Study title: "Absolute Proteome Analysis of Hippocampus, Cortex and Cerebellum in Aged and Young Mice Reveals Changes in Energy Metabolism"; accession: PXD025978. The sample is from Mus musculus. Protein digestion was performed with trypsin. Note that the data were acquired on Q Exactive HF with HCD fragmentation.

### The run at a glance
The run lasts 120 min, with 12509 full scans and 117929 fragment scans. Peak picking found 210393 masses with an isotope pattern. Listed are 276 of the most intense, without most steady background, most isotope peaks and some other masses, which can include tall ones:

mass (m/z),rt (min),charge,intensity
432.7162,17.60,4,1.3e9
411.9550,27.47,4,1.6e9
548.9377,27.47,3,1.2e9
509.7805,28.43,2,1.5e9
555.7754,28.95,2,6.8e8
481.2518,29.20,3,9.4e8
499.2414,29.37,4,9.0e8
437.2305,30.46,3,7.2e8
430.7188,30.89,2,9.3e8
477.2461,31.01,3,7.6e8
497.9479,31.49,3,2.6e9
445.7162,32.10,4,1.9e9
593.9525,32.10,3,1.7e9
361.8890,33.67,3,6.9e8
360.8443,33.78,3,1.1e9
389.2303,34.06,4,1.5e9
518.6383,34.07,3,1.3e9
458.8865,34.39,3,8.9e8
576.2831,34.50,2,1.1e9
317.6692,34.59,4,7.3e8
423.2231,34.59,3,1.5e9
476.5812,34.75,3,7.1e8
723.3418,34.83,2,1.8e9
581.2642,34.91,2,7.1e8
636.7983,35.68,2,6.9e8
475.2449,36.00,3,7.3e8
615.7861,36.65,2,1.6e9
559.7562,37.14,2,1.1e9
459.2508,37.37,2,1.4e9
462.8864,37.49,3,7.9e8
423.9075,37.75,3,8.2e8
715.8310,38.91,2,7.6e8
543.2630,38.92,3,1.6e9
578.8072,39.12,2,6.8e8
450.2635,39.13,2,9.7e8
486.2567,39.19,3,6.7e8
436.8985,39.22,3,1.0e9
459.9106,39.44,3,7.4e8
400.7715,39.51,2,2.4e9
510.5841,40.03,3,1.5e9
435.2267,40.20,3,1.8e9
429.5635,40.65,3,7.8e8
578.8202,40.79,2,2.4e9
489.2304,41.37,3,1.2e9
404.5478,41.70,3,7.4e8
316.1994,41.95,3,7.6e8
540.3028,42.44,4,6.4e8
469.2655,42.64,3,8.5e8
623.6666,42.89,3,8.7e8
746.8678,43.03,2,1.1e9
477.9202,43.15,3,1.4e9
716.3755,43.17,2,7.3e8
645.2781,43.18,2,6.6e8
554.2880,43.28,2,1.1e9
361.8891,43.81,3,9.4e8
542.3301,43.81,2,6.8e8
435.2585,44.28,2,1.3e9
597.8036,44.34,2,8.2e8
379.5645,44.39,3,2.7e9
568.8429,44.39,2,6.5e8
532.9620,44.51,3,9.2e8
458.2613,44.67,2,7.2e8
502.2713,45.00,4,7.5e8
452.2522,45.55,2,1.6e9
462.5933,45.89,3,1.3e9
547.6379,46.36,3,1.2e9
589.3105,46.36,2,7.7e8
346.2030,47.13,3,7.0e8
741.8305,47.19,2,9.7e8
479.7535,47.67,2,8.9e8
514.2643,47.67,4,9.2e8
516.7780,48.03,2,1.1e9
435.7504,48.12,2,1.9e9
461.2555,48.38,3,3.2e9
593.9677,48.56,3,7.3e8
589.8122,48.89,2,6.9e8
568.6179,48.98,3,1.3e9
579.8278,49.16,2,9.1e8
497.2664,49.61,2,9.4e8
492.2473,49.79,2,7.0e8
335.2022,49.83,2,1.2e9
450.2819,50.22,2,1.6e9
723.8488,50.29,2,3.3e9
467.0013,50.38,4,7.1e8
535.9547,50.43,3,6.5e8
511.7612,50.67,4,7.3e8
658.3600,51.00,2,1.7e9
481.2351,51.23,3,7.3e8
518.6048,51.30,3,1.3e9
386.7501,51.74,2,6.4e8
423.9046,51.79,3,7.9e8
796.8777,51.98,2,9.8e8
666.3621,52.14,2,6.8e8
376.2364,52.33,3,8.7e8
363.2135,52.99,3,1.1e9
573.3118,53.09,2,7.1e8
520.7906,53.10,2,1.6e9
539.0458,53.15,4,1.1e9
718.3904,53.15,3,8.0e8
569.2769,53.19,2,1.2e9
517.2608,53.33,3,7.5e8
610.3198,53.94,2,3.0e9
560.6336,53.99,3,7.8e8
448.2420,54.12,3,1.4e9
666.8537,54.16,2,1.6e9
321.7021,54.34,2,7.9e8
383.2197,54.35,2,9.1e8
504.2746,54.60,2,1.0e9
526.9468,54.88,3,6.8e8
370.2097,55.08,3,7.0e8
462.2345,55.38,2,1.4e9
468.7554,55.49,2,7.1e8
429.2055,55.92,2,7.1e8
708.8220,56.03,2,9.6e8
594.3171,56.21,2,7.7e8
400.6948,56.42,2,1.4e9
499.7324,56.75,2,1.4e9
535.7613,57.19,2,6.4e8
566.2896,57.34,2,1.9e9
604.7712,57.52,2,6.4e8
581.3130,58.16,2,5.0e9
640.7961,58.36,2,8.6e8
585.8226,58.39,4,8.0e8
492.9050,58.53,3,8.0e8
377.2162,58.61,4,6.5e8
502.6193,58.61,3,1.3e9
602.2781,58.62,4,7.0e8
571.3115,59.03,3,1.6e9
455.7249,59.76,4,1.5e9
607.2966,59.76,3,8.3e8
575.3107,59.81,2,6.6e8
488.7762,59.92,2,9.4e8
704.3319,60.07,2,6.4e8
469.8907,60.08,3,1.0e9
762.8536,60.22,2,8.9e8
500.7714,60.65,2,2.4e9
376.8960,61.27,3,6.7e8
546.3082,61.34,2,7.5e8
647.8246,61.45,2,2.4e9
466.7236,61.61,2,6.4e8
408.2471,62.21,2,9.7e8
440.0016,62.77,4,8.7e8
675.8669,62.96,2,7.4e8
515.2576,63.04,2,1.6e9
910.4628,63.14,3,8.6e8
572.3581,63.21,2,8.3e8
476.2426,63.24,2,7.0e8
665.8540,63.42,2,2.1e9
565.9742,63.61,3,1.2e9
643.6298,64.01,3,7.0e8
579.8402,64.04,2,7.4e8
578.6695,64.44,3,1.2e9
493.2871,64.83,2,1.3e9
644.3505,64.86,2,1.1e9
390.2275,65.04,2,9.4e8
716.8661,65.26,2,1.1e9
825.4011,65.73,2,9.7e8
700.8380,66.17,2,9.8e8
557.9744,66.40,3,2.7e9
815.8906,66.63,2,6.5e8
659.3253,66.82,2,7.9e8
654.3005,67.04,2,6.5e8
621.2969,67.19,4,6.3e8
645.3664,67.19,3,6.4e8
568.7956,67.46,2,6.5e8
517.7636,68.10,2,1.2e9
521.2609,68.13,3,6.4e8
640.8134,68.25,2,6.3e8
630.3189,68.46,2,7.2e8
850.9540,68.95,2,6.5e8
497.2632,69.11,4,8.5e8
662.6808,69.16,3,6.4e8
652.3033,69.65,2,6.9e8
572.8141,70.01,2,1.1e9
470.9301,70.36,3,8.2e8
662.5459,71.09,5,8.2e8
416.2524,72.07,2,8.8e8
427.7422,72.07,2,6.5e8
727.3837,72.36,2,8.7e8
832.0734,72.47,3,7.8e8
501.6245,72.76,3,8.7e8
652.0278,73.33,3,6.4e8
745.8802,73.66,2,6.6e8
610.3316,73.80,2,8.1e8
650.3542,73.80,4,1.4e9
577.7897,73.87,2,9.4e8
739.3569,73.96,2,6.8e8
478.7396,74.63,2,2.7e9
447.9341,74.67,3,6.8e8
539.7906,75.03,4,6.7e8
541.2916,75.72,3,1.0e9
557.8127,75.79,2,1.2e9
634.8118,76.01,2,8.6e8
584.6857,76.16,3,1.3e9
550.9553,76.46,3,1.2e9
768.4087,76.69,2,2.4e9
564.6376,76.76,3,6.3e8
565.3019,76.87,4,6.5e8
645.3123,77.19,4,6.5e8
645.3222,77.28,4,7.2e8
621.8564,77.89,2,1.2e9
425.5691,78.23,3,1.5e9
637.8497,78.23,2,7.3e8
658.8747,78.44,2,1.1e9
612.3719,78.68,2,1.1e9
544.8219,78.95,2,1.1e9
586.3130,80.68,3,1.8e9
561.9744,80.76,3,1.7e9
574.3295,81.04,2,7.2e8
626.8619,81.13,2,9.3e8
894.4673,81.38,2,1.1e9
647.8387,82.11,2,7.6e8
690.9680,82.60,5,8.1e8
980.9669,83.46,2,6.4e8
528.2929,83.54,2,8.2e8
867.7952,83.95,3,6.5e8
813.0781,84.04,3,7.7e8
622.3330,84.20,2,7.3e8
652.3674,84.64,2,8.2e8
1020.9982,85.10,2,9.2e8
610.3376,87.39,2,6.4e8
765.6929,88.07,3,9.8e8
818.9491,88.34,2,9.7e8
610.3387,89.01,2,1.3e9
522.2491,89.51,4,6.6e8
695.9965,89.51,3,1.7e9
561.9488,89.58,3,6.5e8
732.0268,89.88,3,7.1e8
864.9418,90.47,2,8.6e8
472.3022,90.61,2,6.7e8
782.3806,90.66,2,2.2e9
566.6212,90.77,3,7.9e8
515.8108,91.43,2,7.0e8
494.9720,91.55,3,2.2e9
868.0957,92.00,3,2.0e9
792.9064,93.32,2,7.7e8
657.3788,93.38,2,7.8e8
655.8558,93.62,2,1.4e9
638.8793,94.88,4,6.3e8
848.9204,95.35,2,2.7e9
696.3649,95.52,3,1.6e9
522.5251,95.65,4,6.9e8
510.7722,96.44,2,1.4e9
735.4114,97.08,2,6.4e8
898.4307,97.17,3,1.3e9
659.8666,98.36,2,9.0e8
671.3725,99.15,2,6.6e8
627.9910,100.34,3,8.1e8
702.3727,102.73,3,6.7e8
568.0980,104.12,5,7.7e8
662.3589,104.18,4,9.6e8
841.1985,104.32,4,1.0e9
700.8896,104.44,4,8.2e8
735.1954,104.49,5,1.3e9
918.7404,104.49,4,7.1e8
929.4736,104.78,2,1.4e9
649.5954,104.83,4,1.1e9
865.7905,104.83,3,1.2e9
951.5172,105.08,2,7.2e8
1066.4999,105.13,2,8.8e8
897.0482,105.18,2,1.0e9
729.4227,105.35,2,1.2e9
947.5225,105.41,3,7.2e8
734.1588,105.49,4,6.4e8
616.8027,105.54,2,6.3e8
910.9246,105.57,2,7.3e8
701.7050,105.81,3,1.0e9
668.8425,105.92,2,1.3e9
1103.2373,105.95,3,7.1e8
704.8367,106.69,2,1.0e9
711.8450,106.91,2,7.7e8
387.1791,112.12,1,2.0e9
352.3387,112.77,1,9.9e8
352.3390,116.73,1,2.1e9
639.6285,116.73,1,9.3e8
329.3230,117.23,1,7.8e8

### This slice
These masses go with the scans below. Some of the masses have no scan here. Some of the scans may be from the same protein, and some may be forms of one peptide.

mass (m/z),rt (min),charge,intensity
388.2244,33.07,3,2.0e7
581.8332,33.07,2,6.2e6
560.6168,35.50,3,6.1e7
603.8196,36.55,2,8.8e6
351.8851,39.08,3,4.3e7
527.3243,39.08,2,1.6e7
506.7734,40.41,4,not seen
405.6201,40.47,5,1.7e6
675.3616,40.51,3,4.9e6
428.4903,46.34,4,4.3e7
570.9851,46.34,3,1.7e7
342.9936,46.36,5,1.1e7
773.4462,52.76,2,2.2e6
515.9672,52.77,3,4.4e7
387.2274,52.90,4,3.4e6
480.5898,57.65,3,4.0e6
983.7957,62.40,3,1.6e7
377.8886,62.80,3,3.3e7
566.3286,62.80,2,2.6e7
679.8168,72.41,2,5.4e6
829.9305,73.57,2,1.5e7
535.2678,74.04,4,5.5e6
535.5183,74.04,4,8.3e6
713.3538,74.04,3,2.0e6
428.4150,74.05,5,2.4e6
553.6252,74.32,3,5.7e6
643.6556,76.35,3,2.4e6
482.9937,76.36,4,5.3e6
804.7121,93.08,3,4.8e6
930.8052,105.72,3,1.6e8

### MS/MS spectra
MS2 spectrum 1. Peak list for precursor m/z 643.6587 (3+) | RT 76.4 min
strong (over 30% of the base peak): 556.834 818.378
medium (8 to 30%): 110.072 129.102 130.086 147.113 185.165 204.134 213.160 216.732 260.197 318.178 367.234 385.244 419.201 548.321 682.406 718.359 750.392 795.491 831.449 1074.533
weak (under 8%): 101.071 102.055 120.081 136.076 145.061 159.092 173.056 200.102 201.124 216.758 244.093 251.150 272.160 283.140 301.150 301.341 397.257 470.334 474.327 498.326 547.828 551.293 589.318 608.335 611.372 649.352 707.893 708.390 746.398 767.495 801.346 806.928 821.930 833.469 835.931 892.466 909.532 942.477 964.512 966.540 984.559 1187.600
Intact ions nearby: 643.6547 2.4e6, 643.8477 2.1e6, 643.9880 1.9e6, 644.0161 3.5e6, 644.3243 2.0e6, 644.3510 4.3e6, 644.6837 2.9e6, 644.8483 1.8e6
Proposed peptides:
#1 DGNNNSILHMWHLHLK | good, 90%
Source protein: DmX-like protein 2 (Dmxl2, Q8BPN8)
Explained peaks:
147.113 y1
129.102 y1-H2O
260.197 y2
110.072 Imm-H
130.086 y1-NH3
551.293 y8++
708.390 y11++ iso1
821.930 y13++
707.893 y11++
145.061 a2
173.056 b2
833.469 y6
964.512 y7
159.092 Imm-W
397.257 y3

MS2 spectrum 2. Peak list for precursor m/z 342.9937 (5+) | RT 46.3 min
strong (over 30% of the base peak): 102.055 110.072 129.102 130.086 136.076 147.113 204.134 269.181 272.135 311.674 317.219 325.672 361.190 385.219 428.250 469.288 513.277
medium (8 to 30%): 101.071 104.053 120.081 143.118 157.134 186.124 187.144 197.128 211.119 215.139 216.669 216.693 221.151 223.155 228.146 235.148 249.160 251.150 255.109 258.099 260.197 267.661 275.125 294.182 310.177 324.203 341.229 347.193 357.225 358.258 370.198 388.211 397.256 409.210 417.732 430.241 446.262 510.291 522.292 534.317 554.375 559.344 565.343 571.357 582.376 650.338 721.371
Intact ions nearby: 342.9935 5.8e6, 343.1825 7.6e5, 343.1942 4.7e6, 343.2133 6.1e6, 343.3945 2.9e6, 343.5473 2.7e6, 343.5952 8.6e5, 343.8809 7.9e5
Proposed peptides:
#1 DRIQHALETIHHLK | firm, 99%
Source protein: DmX-like protein 2 (Dmxl2, Q8BPN8)
Explained peaks:
110.072 Imm-H
325.672 b5++
147.113 y1
129.102 y1-H2O
361.190 b6++
272.135 b2
102.055 Imm-E
385.219 b3
130.086 y1-NH3
513.277 b4
267.661 y4++
534.317 y4
397.256 y3
255.109 b2-NH3
324.203 y5++
650.338 b5
417.732 b7++
101.071 Imm-Q
430.241 y7-H2O++
260.197 y2
357.225 a3
721.371 b6
388.211 internal IHH

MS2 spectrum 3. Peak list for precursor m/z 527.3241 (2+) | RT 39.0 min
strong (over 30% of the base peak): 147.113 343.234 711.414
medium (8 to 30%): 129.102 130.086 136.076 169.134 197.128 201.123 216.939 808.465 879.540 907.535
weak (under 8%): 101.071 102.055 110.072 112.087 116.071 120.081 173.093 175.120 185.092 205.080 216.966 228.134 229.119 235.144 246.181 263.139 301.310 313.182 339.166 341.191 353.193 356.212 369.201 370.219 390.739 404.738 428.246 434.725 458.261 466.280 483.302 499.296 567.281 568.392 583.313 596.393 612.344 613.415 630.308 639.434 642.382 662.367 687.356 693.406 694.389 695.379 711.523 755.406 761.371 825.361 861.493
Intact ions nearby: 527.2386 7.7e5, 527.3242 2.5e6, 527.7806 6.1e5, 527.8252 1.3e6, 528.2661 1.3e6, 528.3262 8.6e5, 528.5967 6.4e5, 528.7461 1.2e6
Proposed peptides:
#1 VNRLIDPVK | firm, 99%
Source protein: DmX-like protein 2 (Dmxl2, Q8BPN8)
Explained peaks:
711.414 b6
343.234 y3
147.113 y1
130.086 y1-NH3
129.102 y1-H2O
169.134 internal PV-CO
907.535 b8
201.123 internal ID-CO
879.540 a8
197.128 internal PV
808.465 b7
246.181 y2
356.212 b6++
596.393 b5
693.406 b6-H2O
404.738 b7++
370.219 b3
483.302 b4
229.119 internal ID
568.392 a5
353.193 b3-NH3
694.389 b6-NH3
466.280 b4-NH3
112.087 Imm-R-NH3
458.261 y4

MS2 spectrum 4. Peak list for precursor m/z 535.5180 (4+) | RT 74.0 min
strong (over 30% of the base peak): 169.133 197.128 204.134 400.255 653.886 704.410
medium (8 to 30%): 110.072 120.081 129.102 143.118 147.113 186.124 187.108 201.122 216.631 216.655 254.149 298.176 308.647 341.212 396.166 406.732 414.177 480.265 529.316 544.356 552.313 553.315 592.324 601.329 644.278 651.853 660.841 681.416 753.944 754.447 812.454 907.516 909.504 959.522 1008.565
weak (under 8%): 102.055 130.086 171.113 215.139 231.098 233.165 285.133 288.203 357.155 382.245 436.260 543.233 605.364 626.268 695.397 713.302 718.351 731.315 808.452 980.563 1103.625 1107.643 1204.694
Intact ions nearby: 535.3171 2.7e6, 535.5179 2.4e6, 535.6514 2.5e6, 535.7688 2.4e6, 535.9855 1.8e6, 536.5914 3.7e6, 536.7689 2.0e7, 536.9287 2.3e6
Proposed peptides:
#1 EFHFTSSTEIFMHQLRK at M+1 | firm, 99%
Source protein: DmX-like protein 2 (Dmxl2, Q8BPN8)
Explained peaks:
480.265 y7++
120.081 Imm-F
110.072 Imm-H
681.416 y5
396.166 b3-H2O
129.102 y1-H2O
601.329 y9++
147.113 y1
341.212 y5++
812.454 y6
651.853 y10++
544.356 y4
592.324 y9-H2O++
959.522 y7
406.732 y6++
644.278 b5-H2O
414.177 b3
130.086 y1-NH3
102.055 a1
543.233 b4-H2O
731.315 b6-H2O

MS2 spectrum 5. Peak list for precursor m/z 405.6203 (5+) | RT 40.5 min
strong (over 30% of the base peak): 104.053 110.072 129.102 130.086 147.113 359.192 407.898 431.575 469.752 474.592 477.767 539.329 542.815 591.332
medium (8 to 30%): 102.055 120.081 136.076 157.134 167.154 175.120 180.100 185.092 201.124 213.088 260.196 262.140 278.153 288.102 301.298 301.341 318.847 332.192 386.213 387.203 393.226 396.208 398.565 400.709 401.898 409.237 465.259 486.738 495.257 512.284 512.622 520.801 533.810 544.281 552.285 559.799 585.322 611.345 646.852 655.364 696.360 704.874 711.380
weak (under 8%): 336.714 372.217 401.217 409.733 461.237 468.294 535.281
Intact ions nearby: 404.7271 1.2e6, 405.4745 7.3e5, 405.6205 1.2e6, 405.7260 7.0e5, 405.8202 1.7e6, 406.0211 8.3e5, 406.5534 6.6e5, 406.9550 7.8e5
Proposed peptides:
#1 GQRRSSVLVTHAELMPDK | firm, 99%
Source protein: DmX-like protein 2 (Dmxl2, Q8BPN8)
Explained peaks:
474.592 b13+++
147.113 y1
110.072 Imm-H
359.192 y3
407.898 b11+++
542.815 b10++
129.102 y1-H2O
130.086 y1-NH3
104.053 Imm-M
431.575 b12+++
262.140 y2
611.345 b11++
512.622 b14+++ iso1
201.124 internal VT
512.284 b14+++
533.810 b10-H2O++
711.380 b13++
180.100 y3++
386.213 b7++
585.322 b5
102.055 Imm-E
213.088 internal PD
185.092 internal PD-CO

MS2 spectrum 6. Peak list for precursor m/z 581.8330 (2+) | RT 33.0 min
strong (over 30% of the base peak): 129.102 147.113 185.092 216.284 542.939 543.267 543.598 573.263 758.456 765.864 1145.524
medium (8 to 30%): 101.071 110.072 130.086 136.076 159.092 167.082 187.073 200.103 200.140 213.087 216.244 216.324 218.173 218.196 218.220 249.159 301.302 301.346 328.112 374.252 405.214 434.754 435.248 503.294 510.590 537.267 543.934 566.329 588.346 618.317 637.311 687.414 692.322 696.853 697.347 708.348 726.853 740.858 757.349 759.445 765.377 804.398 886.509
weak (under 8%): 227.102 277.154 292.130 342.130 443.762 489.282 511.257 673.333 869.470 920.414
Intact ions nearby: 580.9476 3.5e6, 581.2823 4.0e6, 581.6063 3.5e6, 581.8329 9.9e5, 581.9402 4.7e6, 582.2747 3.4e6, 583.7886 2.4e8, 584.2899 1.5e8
Proposed peptides:
#1 LYQAVVDARK | firm, 99%
Source protein: DmX-like protein 2 (Dmxl2, Q8BPN8)
Explained peaks:
129.102 y1-H2O
758.456 y7
147.113 y1
249.159 a2
374.252 y3
136.076 Imm-Y
130.086 y1-NH3
886.509 y8
687.414 y6
101.071 Imm-Q
435.248 y8-NH3++
588.346 y5
434.754 y8-H2O++
405.214 b3
489.282 y4
277.154 b2
443.762 y8++
Likely also present: DPDAAKPEDWDERAK, charge 3, m/z 581.60; its peaks: b2 213.087, b3 328.112, y4 503.294, y5 618.317, y6 804.398, y9 1145.524

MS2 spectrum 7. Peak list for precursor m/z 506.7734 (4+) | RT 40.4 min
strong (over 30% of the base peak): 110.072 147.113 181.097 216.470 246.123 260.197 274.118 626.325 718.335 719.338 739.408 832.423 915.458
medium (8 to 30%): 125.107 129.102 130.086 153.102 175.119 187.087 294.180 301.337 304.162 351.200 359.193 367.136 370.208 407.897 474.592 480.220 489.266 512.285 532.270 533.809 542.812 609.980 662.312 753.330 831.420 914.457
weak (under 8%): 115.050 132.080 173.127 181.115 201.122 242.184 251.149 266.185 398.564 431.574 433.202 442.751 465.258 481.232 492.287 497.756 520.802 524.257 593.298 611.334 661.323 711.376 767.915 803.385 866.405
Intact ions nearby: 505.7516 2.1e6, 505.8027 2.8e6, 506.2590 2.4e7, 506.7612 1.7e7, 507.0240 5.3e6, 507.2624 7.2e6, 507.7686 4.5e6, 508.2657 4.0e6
The same neutral mass as scan 5, at another charge and at about the same time. Recurring here: that scan's b11++, b11+++, b12+++, b13++, b13+++, b14+++, y1 and y3.
Proposed peptides:
#1 GQRRSSVLVTHAELMPDK | firm, 99%
Source protein: DmX-like protein 2 (Dmxl2, Q8BPN8)
Explained peaks:
110.072 Imm-H
147.113 y1
474.592 b13+++
129.102 y1-H2O
130.086 y1-NH3
542.812 b10++
359.193 y3
512.285 b14+++
533.809 b10-H2O++
407.897 b11+++
431.574 b12+++
611.334 b11++
711.376 b13++
492.287 b9++
803.385 y7
767.915 b14++
442.751 b8++
Likely also present: SWLHNDLK, charge 2, m/z 506.76; its peaks: y2 260.197, b2 274.118, y4 489.266, b4 524.257, y5 626.325, y6 739.408, b6 753.330, b7 866.405

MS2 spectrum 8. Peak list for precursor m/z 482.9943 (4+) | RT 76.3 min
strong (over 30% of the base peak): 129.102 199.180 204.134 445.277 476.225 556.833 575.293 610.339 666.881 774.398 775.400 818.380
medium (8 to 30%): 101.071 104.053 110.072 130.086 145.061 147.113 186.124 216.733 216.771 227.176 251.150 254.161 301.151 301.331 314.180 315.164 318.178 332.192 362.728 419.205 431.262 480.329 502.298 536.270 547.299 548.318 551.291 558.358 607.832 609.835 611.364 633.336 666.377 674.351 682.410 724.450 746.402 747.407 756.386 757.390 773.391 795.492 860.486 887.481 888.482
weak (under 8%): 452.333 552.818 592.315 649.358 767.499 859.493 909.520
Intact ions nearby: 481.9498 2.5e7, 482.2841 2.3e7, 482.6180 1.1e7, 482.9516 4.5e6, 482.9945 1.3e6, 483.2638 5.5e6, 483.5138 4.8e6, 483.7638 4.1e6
Proposed peptides:
#1 DGNNNSILHMWHLHLK | tentative, 60%
Source protein: DmX-like protein 2 (Dmxl2, Q8BPN8), if the peptide is right
Explained peaks:
129.102 y1-H2O
147.113 y1
130.086 y1-NH3
110.072 Imm-H
756.386 y12-NH3++
551.291 y8++
104.053 Imm-M
607.832 y9++
145.061 a2
Likely also present: RFDGVQDPRILMAINGK, charge 4, m/z 483.26; its peaks: y2 204.134, y3 318.178, b3 419.205, y4 431.262, b4 476.225, y5 502.298, b5 575.293, y6 633.336, b7 818.380

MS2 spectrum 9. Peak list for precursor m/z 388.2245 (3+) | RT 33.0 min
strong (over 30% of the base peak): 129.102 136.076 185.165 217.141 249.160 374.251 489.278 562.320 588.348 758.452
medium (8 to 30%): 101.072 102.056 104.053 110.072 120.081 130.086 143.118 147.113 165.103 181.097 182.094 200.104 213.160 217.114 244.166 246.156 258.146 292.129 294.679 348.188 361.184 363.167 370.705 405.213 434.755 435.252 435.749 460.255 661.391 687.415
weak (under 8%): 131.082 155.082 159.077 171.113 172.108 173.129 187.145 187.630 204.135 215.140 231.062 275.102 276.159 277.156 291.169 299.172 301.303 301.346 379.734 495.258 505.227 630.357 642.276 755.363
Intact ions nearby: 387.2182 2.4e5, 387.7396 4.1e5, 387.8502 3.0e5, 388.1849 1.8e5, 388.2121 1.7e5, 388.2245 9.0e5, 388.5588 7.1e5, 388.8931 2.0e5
The same neutral mass as scan 6, in a different charge state and at about the same time. Shared peaks include that scan's b2, b3, y1, y3, y4, y5, y6 and y7.
Proposed peptides:
#1 LYQAVVDARK | firm, 99%
Source protein: DmX-like protein 2 (Dmxl2, Q8BPN8)
Explained peaks:
136.076 Imm-Y
374.251 y3
489.278 y4
588.348 y5
249.160 a2
129.102 y1-H2O
758.452 y7
147.113 y1
292.129 internal YQ
687.415 y6
130.086 y1-NH3
434.755 y8-H2O++
101.072 Imm-Q
363.167 internal YQA
405.213 b3
143.118 internal AV-CO
200.104 internal QA
294.679 y5++
299.172 internal QAV
277.156 b2
172.108 internal QA-CO
171.113 internal AV
379.734 y7++
187.630 y3++

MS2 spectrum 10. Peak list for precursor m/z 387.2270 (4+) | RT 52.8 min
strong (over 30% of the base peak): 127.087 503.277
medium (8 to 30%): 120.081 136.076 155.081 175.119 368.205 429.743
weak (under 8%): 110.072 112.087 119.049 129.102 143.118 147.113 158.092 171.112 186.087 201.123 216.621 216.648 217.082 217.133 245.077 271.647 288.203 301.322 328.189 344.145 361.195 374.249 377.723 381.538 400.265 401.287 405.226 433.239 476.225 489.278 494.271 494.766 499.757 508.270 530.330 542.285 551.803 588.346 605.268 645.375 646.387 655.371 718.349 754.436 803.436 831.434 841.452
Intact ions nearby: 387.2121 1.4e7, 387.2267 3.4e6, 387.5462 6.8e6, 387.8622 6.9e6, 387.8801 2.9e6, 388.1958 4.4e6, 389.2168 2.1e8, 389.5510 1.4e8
Relative to scan 9, this peptide measures about 383.23 Da heavier. Shared peaks include that scan's y1, y3, y4 and y5.
Proposed peptides:
#1 NLRLYQAVVDARK | fair, 80%
#2 GQQHPGLLVNTLLR | speculative, 5%
Source protein: DmX-like protein 2 (Dmxl2, Q8BPN8), if the peptide is right
Explained peaks (top candidate):
136.076 Imm-Y
588.346 y5
841.452 b7-H2O
489.278 y4
374.249 y3
147.113 y1
129.102 y1-H2O
112.087 Imm-R-NH3
Likely also present: YDEVLHMVR, charge 3, m/z 387.86; its peaks: y1 175.119, y3 405.226, y4 542.285, y5 655.371, y6 754.436

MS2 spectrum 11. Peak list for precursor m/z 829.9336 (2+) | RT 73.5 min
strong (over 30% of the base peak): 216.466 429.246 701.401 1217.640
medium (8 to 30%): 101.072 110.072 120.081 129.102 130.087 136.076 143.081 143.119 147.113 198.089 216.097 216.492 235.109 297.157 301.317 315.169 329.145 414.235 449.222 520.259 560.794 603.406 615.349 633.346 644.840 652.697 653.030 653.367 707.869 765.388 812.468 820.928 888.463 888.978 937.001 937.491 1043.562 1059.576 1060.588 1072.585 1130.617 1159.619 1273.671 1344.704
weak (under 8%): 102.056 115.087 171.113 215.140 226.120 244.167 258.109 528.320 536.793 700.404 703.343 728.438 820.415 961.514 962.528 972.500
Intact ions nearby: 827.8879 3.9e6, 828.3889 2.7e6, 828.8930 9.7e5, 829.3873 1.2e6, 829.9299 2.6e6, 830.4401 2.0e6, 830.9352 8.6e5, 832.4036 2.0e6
Proposed peptides:
#1 AAEGISSDSLLSVPGQK | firm, 99%
Source protein: DmX-like protein 2 (Dmxl2, Q8BPN8)
Explained peaks:
429.246 y4
1217.640 y12
329.145 b4
147.113 y1
129.102 y1-H2O
143.081 b2
1043.562 y10
315.169 y3-NH3
1130.617 y11
615.349 y6
820.928 precursor-H2O++
130.087 y1-NH3
101.072 Imm-Q
528.320 y5
258.109 internal AEG
728.438 y7
102.056 Imm-E
115.087 a2

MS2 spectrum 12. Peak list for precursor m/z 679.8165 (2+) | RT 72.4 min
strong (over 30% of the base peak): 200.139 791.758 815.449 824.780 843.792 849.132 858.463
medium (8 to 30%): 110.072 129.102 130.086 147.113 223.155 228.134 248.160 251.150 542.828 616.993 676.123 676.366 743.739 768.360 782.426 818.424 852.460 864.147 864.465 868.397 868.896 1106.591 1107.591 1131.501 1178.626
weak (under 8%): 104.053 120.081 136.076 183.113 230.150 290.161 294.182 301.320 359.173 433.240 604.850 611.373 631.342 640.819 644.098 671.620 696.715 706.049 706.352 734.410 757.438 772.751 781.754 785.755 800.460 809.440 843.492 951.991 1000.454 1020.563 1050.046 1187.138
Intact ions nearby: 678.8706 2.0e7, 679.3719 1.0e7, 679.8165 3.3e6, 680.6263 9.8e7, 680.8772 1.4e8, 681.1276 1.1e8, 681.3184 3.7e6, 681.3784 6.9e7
Proposed peptides:
#1 NIMMYACVNATK | firm, 99%
Source protein: DmX-like protein 2 (Dmxl2, Q8BPN8)
Explained peaks:
200.139 a2
129.102 y1-H2O
147.113 y1
130.086 y1-NH3
248.160 y2
228.134 b2
1131.501 y10
230.150 y2-H2O
359.173 b3
1000.454 y9
136.076 Imm-Y
706.352 y7
433.240 y4
104.053 Imm-M

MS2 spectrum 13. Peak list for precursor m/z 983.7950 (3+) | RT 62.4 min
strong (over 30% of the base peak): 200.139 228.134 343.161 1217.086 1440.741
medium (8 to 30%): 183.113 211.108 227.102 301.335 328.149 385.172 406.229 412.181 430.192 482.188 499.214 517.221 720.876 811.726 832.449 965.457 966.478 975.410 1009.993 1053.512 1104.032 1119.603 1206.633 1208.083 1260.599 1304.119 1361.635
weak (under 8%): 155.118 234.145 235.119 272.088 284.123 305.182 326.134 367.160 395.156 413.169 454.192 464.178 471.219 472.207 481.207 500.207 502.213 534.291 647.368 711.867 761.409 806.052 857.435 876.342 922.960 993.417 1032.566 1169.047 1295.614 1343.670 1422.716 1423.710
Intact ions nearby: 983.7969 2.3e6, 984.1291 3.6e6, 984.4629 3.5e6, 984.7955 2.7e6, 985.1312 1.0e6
Proposed peptides:
#1 NLDSSPETSSSMSSVPHSSSIANLQTASK | firm, 99%
Source protein: DmX-like protein 2 (Dmxl2, Q8BPN8)
Explained peaks:
200.139 a2
228.134 b2
1217.086 y24++
1440.741 y14
343.161 b3
720.876 y14++
499.214 b5-H2O
1361.635 y27++
1104.032 y22++
1304.119 y26++
1053.512 y21++
406.229 y4
1206.633 y12
1260.599 y25++
211.108 b2-NH3
966.478 y19++
832.449 y8
430.192 b4
517.221 b5
1208.083 y24-H2O++
1009.993 y20++
227.102 internal PE
1119.603 y11
412.181 b4-H2O
328.149 internal PET
534.291 y5
326.134 b3-NH3
413.169 b4-NH3
857.435 y17++
305.182 y3
761.409 y7
235.119 internal PH
234.145 y2
711.867 y14-H2O++
922.960 y18++
1423.710 y14-NH3
647.368 y6
1032.566 y10
502.213 internal PETSS

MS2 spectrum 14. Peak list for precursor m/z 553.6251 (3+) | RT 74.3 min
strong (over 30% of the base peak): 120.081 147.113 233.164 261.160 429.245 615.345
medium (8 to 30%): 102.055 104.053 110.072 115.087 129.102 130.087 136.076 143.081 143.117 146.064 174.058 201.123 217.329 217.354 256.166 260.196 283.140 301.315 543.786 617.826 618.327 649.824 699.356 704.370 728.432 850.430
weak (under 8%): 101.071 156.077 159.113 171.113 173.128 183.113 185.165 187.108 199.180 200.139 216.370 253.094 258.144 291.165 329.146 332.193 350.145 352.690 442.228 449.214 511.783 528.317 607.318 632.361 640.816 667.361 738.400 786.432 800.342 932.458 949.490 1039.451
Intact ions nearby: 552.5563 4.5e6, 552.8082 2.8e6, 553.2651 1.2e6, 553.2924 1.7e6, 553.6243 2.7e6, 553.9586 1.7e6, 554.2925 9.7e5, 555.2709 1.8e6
Same neutral mass as scan 11, in a different charge state. Recurring here: that scan's b2, b4, y1, y4, y5, y6 and y7.
Proposed peptides:
#1 AAEGISSDSLLSVPGQK | firm, 99%
Source protein: DmX-like protein 2 (Dmxl2, Q8BPN8)
Explained peaks:
429.245 y4
147.113 y1
615.345 y6
129.102 y1-H2O
130.087 y1-NH3
728.432 y7
143.081 b2
283.140 internal PGQ
102.055 Imm-E
115.087 a2
528.317 y5
258.144 y2-NH3
101.071 Imm-Q
442.228 b5
329.146 b4
332.193 y3
800.342 b9-H2O

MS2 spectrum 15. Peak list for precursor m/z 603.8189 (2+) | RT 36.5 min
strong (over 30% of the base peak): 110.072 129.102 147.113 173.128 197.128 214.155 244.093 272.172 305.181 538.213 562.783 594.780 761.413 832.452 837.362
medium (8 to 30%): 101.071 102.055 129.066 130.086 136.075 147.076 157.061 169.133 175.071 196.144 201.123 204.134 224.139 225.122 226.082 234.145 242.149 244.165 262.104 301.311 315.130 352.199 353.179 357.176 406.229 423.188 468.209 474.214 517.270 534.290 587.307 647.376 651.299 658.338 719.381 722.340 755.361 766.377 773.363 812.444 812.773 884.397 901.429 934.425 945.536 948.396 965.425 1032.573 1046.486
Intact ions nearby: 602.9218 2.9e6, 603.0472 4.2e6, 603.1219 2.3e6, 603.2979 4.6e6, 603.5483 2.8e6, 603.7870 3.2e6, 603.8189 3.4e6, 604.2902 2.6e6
Compared with scan 13, this peptide measures about 1742.74 Da lighter. Recurring here: scan 13's y2, y3, y4, y5, y6, y7, y8 and y10.
Proposed peptides:
#1 SSSIANLQTASK | firm, 99%
Source protein: DmX-like protein 2 (Dmxl2, Q8BPN8)
Explained peaks:
832.452 y8
244.093 b3-H2O
129.102 y1-H2O
761.413 y7
147.113 y1
305.181 y3
101.071 Imm-Q
406.229 y4
130.086 y1-NH3
647.376 y6
534.290 y5
357.176 b4-H2O
945.536 y9
147.076 a2
1032.573 y10
262.104 b3
234.145 y2
175.071 b2
157.061 b2-H2O

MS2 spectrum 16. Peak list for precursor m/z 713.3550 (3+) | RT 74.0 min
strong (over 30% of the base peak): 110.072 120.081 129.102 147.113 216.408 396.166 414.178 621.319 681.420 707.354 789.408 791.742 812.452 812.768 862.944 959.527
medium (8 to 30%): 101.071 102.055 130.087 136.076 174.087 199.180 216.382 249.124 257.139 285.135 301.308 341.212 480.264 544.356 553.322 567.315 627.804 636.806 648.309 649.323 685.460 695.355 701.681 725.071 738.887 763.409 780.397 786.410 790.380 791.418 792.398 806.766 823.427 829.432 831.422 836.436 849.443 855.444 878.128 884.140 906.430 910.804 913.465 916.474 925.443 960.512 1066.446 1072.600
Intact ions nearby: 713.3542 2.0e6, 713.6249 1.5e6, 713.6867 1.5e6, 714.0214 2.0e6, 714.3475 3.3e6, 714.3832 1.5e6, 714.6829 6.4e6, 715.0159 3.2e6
Proposed peptides:
#1 EFHFTSSTEIFMHQLRK | firm, 99%
Source protein: DmX-like protein 2 (Dmxl2, Q8BPN8)
Explained peaks:
110.072 Imm-H
120.081 Imm-F
812.452 y6
621.319 y15+++
862.944 y14++
147.113 y1
129.102 y1-H2O
707.354 precursor-H2O+++
414.178 b3
959.527 y7
789.408 y13++
681.420 y5
396.166 b3-H2O
130.087 y1-NH3
249.124 a2
544.356 y4
102.055 a1
285.135 internal FH
738.887 y12++
780.397 y13-H2O++
1066.446 b9
341.212 y5++
480.264 y7++
101.071 Imm-Q
1072.600 y8
257.139 internal FH-CO

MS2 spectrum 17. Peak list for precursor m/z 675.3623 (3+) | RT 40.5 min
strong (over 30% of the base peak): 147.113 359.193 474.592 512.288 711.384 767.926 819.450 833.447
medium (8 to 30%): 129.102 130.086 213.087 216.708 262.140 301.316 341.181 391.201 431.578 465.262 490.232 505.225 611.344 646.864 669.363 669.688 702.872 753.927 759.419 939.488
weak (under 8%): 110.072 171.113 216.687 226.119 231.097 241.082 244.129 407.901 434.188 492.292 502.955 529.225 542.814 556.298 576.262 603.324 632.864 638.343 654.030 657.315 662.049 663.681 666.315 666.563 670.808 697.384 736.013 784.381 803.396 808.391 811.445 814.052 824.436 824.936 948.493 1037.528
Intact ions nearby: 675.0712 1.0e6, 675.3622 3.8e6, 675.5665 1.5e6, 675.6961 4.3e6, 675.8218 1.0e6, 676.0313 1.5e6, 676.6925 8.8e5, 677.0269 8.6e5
The same neutral mass as scan 5, at another charge and at about the same time. Recurring here: that scan's b10++, b11++, b13++, y1, y2 and y3.
Proposed peptides:
#1 GQRRSSVLVTHAELMPDK | firm, 99%
Source protein: DmX-like protein 2 (Dmxl2, Q8BPN8)
Explained peaks:
359.193 y3
833.447 b15++
711.384 b13++
767.926 b14++
147.113 y1
262.140 y2
129.102 y1-H2O
939.488 b17++
669.688 precursor-NH3+++
341.181 y3-H2O
130.086 y1-NH3
611.344 b11++
490.232 y4
213.087 internal PD
702.872 b13-NH3++
669.363 precursor-H2O+++
759.419 b14-NH3++
646.864 b12++
110.072 Imm-H
492.292 b9++
244.129 y2-H2O
824.936 b15-NH3++
824.436 b15-H2O++
803.396 y7
542.814 b10++

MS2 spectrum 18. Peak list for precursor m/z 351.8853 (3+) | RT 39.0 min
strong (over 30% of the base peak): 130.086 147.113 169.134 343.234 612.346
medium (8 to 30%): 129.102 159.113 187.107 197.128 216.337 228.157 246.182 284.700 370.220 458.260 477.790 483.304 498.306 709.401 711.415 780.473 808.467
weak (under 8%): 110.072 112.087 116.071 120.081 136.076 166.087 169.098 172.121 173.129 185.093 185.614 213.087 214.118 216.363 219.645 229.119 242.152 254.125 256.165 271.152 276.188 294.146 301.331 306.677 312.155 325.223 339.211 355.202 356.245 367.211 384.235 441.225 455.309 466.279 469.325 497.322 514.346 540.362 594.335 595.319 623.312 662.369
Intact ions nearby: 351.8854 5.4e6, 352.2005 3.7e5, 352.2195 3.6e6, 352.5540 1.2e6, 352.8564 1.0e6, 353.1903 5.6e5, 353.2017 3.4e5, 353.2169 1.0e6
The same neutral mass as scan 3, at another charge and at about the same time. The peaks in common include that scan's b3, b4, b6, b7, y1, y2, y3 and y4.
Proposed peptides:
#1 VNRLIDPVK | firm, 99%
Source protein: DmX-like protein 2 (Dmxl2, Q8BPN8)
Explained peaks:
343.234 y3
147.113 y1
130.086 y1-NH3
169.134 internal PV-CO
129.102 y1-H2O
370.220 b3
483.304 b4
477.790 y8++
197.128 internal PV
246.182 y2
808.467 b7
458.260 y4
498.306 internal RLID
711.415 b6
780.473 a7
172.121 y3++
455.309 a4
271.152 internal NR
213.087 internal DP
497.322 internal NRLI
466.279 b4-NH3
185.614 b3++
384.235 internal NRL
185.093 internal DP-CO
312.155 internal DPV
325.223 y3-H2O
214.118 b2
229.119 internal ID
112.087 Imm-R-NH3

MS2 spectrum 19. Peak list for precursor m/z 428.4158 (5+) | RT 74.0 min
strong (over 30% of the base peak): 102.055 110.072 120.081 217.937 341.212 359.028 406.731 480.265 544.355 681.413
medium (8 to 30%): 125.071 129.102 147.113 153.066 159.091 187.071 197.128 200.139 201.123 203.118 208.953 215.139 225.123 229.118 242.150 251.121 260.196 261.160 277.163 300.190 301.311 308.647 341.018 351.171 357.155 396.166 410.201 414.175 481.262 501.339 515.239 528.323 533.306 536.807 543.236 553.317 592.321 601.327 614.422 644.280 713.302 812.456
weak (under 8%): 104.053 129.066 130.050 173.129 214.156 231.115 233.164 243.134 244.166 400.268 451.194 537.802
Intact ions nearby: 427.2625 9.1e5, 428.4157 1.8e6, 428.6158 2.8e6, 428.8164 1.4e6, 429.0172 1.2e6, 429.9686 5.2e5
The same neutral mass as scan 16, at another charge and at about the same time. Shared peaks include scan 16's b3, y1, y4, y5, y5++, y6 and y7++.
Proposed peptides:
#1 EFHFTSSTEIFMHQLRK | firm, 99%
Source protein: DmX-like protein 2 (Dmxl2, Q8BPN8)
Explained peaks:
480.265 y7++
120.081 Imm-F
102.055 a1
341.212 y5++
110.072 Imm-H
406.731 y6++
544.355 y4
681.413 y5
536.807 y8++
396.166 b3-H2O
129.102 y1-H2O
147.113 y1
812.456 y6
215.139 internal EI-CO
200.139 y3-NH3++
242.150 internal QL
543.236 b4-H2O
601.327 y9++
644.280 b5-H2O
592.321 y9-H2O++
261.160 internal IF
225.123 internal EI-H2O
414.175 b3
214.156 internal QL-CO
233.164 internal IF-CO
243.134 internal EI
104.053 Imm-M

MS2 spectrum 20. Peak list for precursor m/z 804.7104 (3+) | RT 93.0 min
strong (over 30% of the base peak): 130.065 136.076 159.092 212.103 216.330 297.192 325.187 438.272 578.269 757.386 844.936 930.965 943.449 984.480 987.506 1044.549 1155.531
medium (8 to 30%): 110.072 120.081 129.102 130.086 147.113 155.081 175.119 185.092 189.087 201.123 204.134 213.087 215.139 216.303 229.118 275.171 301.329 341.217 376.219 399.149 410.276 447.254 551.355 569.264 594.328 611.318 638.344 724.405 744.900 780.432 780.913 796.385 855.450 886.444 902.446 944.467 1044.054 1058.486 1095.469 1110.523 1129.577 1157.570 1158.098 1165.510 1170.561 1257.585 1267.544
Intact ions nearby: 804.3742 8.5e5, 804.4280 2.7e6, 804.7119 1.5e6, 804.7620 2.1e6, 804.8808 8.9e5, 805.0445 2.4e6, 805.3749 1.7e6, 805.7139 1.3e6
Proposed peptides:
#1 TSVSVHLMEWSPDGEYFATAGK | firm, 99%
Source protein: DmX-like protein 2 (Dmxl2, Q8BPN8)
Explained peaks:
578.269 y11++
1155.531 y11
159.092 Imm-W
984.480 b9
757.386 y7
136.076 Imm-Y
943.449 y9
120.081 Imm-F
1058.486 y10
147.113 y1
129.102 y1-H2O
594.328 y6
724.405 b7
447.254 y5
110.072 Imm-H
376.219 y4
204.134 y2
189.087 b2
275.171 y3
611.318 b6
399.149 internal PDGE
855.450 b8
1257.585 b11
130.086 y1-NH3
1170.561 b10
569.264 y11-H2O++

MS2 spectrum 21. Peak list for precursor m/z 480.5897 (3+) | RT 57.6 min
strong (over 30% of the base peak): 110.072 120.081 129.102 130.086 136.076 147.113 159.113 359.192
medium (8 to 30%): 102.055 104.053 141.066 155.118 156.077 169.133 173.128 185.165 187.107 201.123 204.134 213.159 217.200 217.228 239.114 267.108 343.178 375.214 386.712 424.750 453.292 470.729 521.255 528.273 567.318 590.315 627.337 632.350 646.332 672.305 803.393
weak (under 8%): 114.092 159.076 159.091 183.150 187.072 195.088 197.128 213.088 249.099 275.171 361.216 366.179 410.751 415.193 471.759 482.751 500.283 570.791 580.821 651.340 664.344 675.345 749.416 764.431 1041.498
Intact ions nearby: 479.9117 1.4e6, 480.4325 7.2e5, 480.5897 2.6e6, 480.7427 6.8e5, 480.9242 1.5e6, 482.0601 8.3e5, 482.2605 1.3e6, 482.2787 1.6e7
Relative to scan 7, this peptide measures about 584.32 Da lighter. Shared peaks include that scan's y1, y3 and y7.
Proposed peptides:
#1 SVLVTHAELMPDK | firm, 99%
Source protein: DmX-like protein 2 (Dmxl2, Q8BPN8)
Explained peaks:
159.113 a2
110.072 Imm-H
147.113 y1
129.102 y1-H2O
130.086 y1-NH3
359.192 y3
187.107 b2
185.165 internal VL-CO
470.729 y8++
627.337 y11++
521.255 y9++
102.055 Imm-E
803.393 y7
104.053 Imm-M
173.128 internal VT-CO
239.114 internal TH
213.159 internal VL
201.123 internal VT
580.821 b11-H2O++
570.791 y10++
1041.498 y9
213.088 internal PD

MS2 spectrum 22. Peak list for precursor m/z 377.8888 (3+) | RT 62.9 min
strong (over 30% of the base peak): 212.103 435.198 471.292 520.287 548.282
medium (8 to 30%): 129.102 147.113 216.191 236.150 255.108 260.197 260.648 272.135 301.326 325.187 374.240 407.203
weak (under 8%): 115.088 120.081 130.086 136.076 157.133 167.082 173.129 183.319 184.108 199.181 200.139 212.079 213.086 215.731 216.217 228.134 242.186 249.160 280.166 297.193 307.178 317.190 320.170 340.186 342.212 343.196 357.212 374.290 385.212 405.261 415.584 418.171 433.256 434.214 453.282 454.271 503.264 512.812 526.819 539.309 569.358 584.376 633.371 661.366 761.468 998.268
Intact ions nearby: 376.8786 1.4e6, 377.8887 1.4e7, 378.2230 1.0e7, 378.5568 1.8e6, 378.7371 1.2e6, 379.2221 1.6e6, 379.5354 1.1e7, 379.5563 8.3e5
Proposed peptides:
#1 DRYLIPNIK | firm, 99%
Source protein: DmX-like protein 2 (Dmxl2, Q8BPN8)
Explained peaks:
548.282 b4
471.292 y4
212.103 internal PN
520.287 a4
435.198 b3
272.135 b2
260.197 y2
325.187 internal IPN
236.150 y4++
374.240 y3
147.113 y1
129.102 y1-H2O
407.203 a3
255.108 b2-NH3
633.371 a5
136.076 Imm-Y
357.212 y3-NH3
200.139 internal NI-CO
184.108 internal PN-CO
130.086 y1-NH3
433.256 internal RYL
661.366 b5
418.171 b3-NH3
584.376 y5
320.170 internal RY
242.186 y2-H2O
453.282 y4-H2O
228.134 internal NI

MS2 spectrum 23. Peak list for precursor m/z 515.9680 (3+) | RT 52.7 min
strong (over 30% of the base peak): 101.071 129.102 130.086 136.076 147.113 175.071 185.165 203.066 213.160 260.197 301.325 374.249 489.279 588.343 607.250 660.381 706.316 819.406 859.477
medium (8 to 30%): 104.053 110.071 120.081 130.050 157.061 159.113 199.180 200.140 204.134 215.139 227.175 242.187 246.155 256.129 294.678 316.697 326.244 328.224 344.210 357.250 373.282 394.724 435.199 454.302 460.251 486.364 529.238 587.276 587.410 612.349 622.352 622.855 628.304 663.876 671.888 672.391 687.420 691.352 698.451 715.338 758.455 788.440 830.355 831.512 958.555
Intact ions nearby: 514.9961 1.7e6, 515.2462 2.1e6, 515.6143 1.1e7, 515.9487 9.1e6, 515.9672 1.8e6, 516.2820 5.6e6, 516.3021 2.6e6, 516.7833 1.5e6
Relative to scan 9, this peptide measures about 383.23 Da heavier. Shared peaks include that scan's y1, y3, y4, y5, y5++, y6 and y7. Shifted by that mass: that scan's b2 to 660.381 (b5 here), b3 to 788.440 (b6 here).
Proposed peptides:
#1 NLRLYQAVVDARK | firm, 99%
Source protein: DmX-like protein 2 (Dmxl2, Q8BPN8)
Explained peaks:
374.249 y3
147.113 y1
588.343 y5
129.102 y1-H2O
489.279 y4
859.477 b7
136.076 Imm-Y
130.086 y1-NH3
660.381 b5
101.071 Imm-Q
788.440 b6
687.420 y6
758.455 y7
394.724 b6++
622.855 b11++ iso1
294.678 y5++
200.140 a2
622.352 b11++
958.555 b8
344.210 y6++

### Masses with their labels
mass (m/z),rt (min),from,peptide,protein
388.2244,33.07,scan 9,LYQAVVDARK,Dmxl2
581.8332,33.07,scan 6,LYQAVVDARK,Dmxl2
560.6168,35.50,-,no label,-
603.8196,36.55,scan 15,SSSIANLQTASK,Dmxl2
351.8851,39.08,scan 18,VNRLIDPVK,Dmxl2
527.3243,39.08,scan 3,VNRLIDPVK,Dmxl2
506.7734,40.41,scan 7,GQRRSSVLVTHAELMPDK,Dmxl2
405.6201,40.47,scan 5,GQRRSSVLVTHAELMPDK,Dmxl2
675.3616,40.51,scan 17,GQRRSSVLVTHAELMPDK,Dmxl2
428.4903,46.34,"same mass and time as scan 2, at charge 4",DRIQHALETIHHLK,Dmxl2
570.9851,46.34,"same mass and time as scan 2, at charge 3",DRIQHALETIHHLK,Dmxl2
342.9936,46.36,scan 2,DRIQHALETIHHLK,Dmxl2
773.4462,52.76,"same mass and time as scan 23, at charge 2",NLRLYQAVVDARK,Dmxl2
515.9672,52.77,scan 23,NLRLYQAVVDARK,Dmxl2
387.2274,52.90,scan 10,NLRLYQAVVDARK (uncertain),"Dmxl2, if the peptide is right"
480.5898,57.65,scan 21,SVLVTHAELMPDK,Dmxl2
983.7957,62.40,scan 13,NLDSSPETSSSMSSVPHSSSIANLQTASK,Dmxl2
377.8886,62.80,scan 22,DRYLIPNIK,Dmxl2
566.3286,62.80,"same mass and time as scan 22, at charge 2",DRYLIPNIK,Dmxl2
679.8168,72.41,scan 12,NIMMYACVNATK,Dmxl2
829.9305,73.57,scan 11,AAEGISSDSLLSVPGQK,Dmxl2
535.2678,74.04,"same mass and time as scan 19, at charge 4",EFHFTSSTEIFMHQLRK,Dmxl2
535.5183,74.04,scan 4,EFHFTSSTEIFMHQLRK at M+1,Dmxl2
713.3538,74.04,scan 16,EFHFTSSTEIFMHQLRK,Dmxl2
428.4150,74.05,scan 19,EFHFTSSTEIFMHQLRK,Dmxl2
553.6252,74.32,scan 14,AAEGISSDSLLSVPGQK,Dmxl2
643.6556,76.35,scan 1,DGNNNSILHMWHLHLK,Dmxl2
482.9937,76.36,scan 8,DGNNNSILHMWHLHLK (uncertain),"Dmxl2, if the peptide is right"
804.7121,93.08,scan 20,TSVSVHLMEWSPDGEYFATAGK,Dmxl2
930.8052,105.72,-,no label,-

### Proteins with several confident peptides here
- Scans 1, 2, 3, 4, 5, 6, 7, 9, 11, 12, 13, 14, 15, 16, 17, 18, 19, 20, 21, 22 and 23: 14 peptides of DmX-like protein 2 (Dmxl2, Q8BPN8). These scans cover residues 168-189, 303-316, 321-338, 397-413, 561-572, 688-696, 788-800, 901-916, 925-970 and 1159-1167 of its 3032 residues. Scans 8 and 10 may belong here too.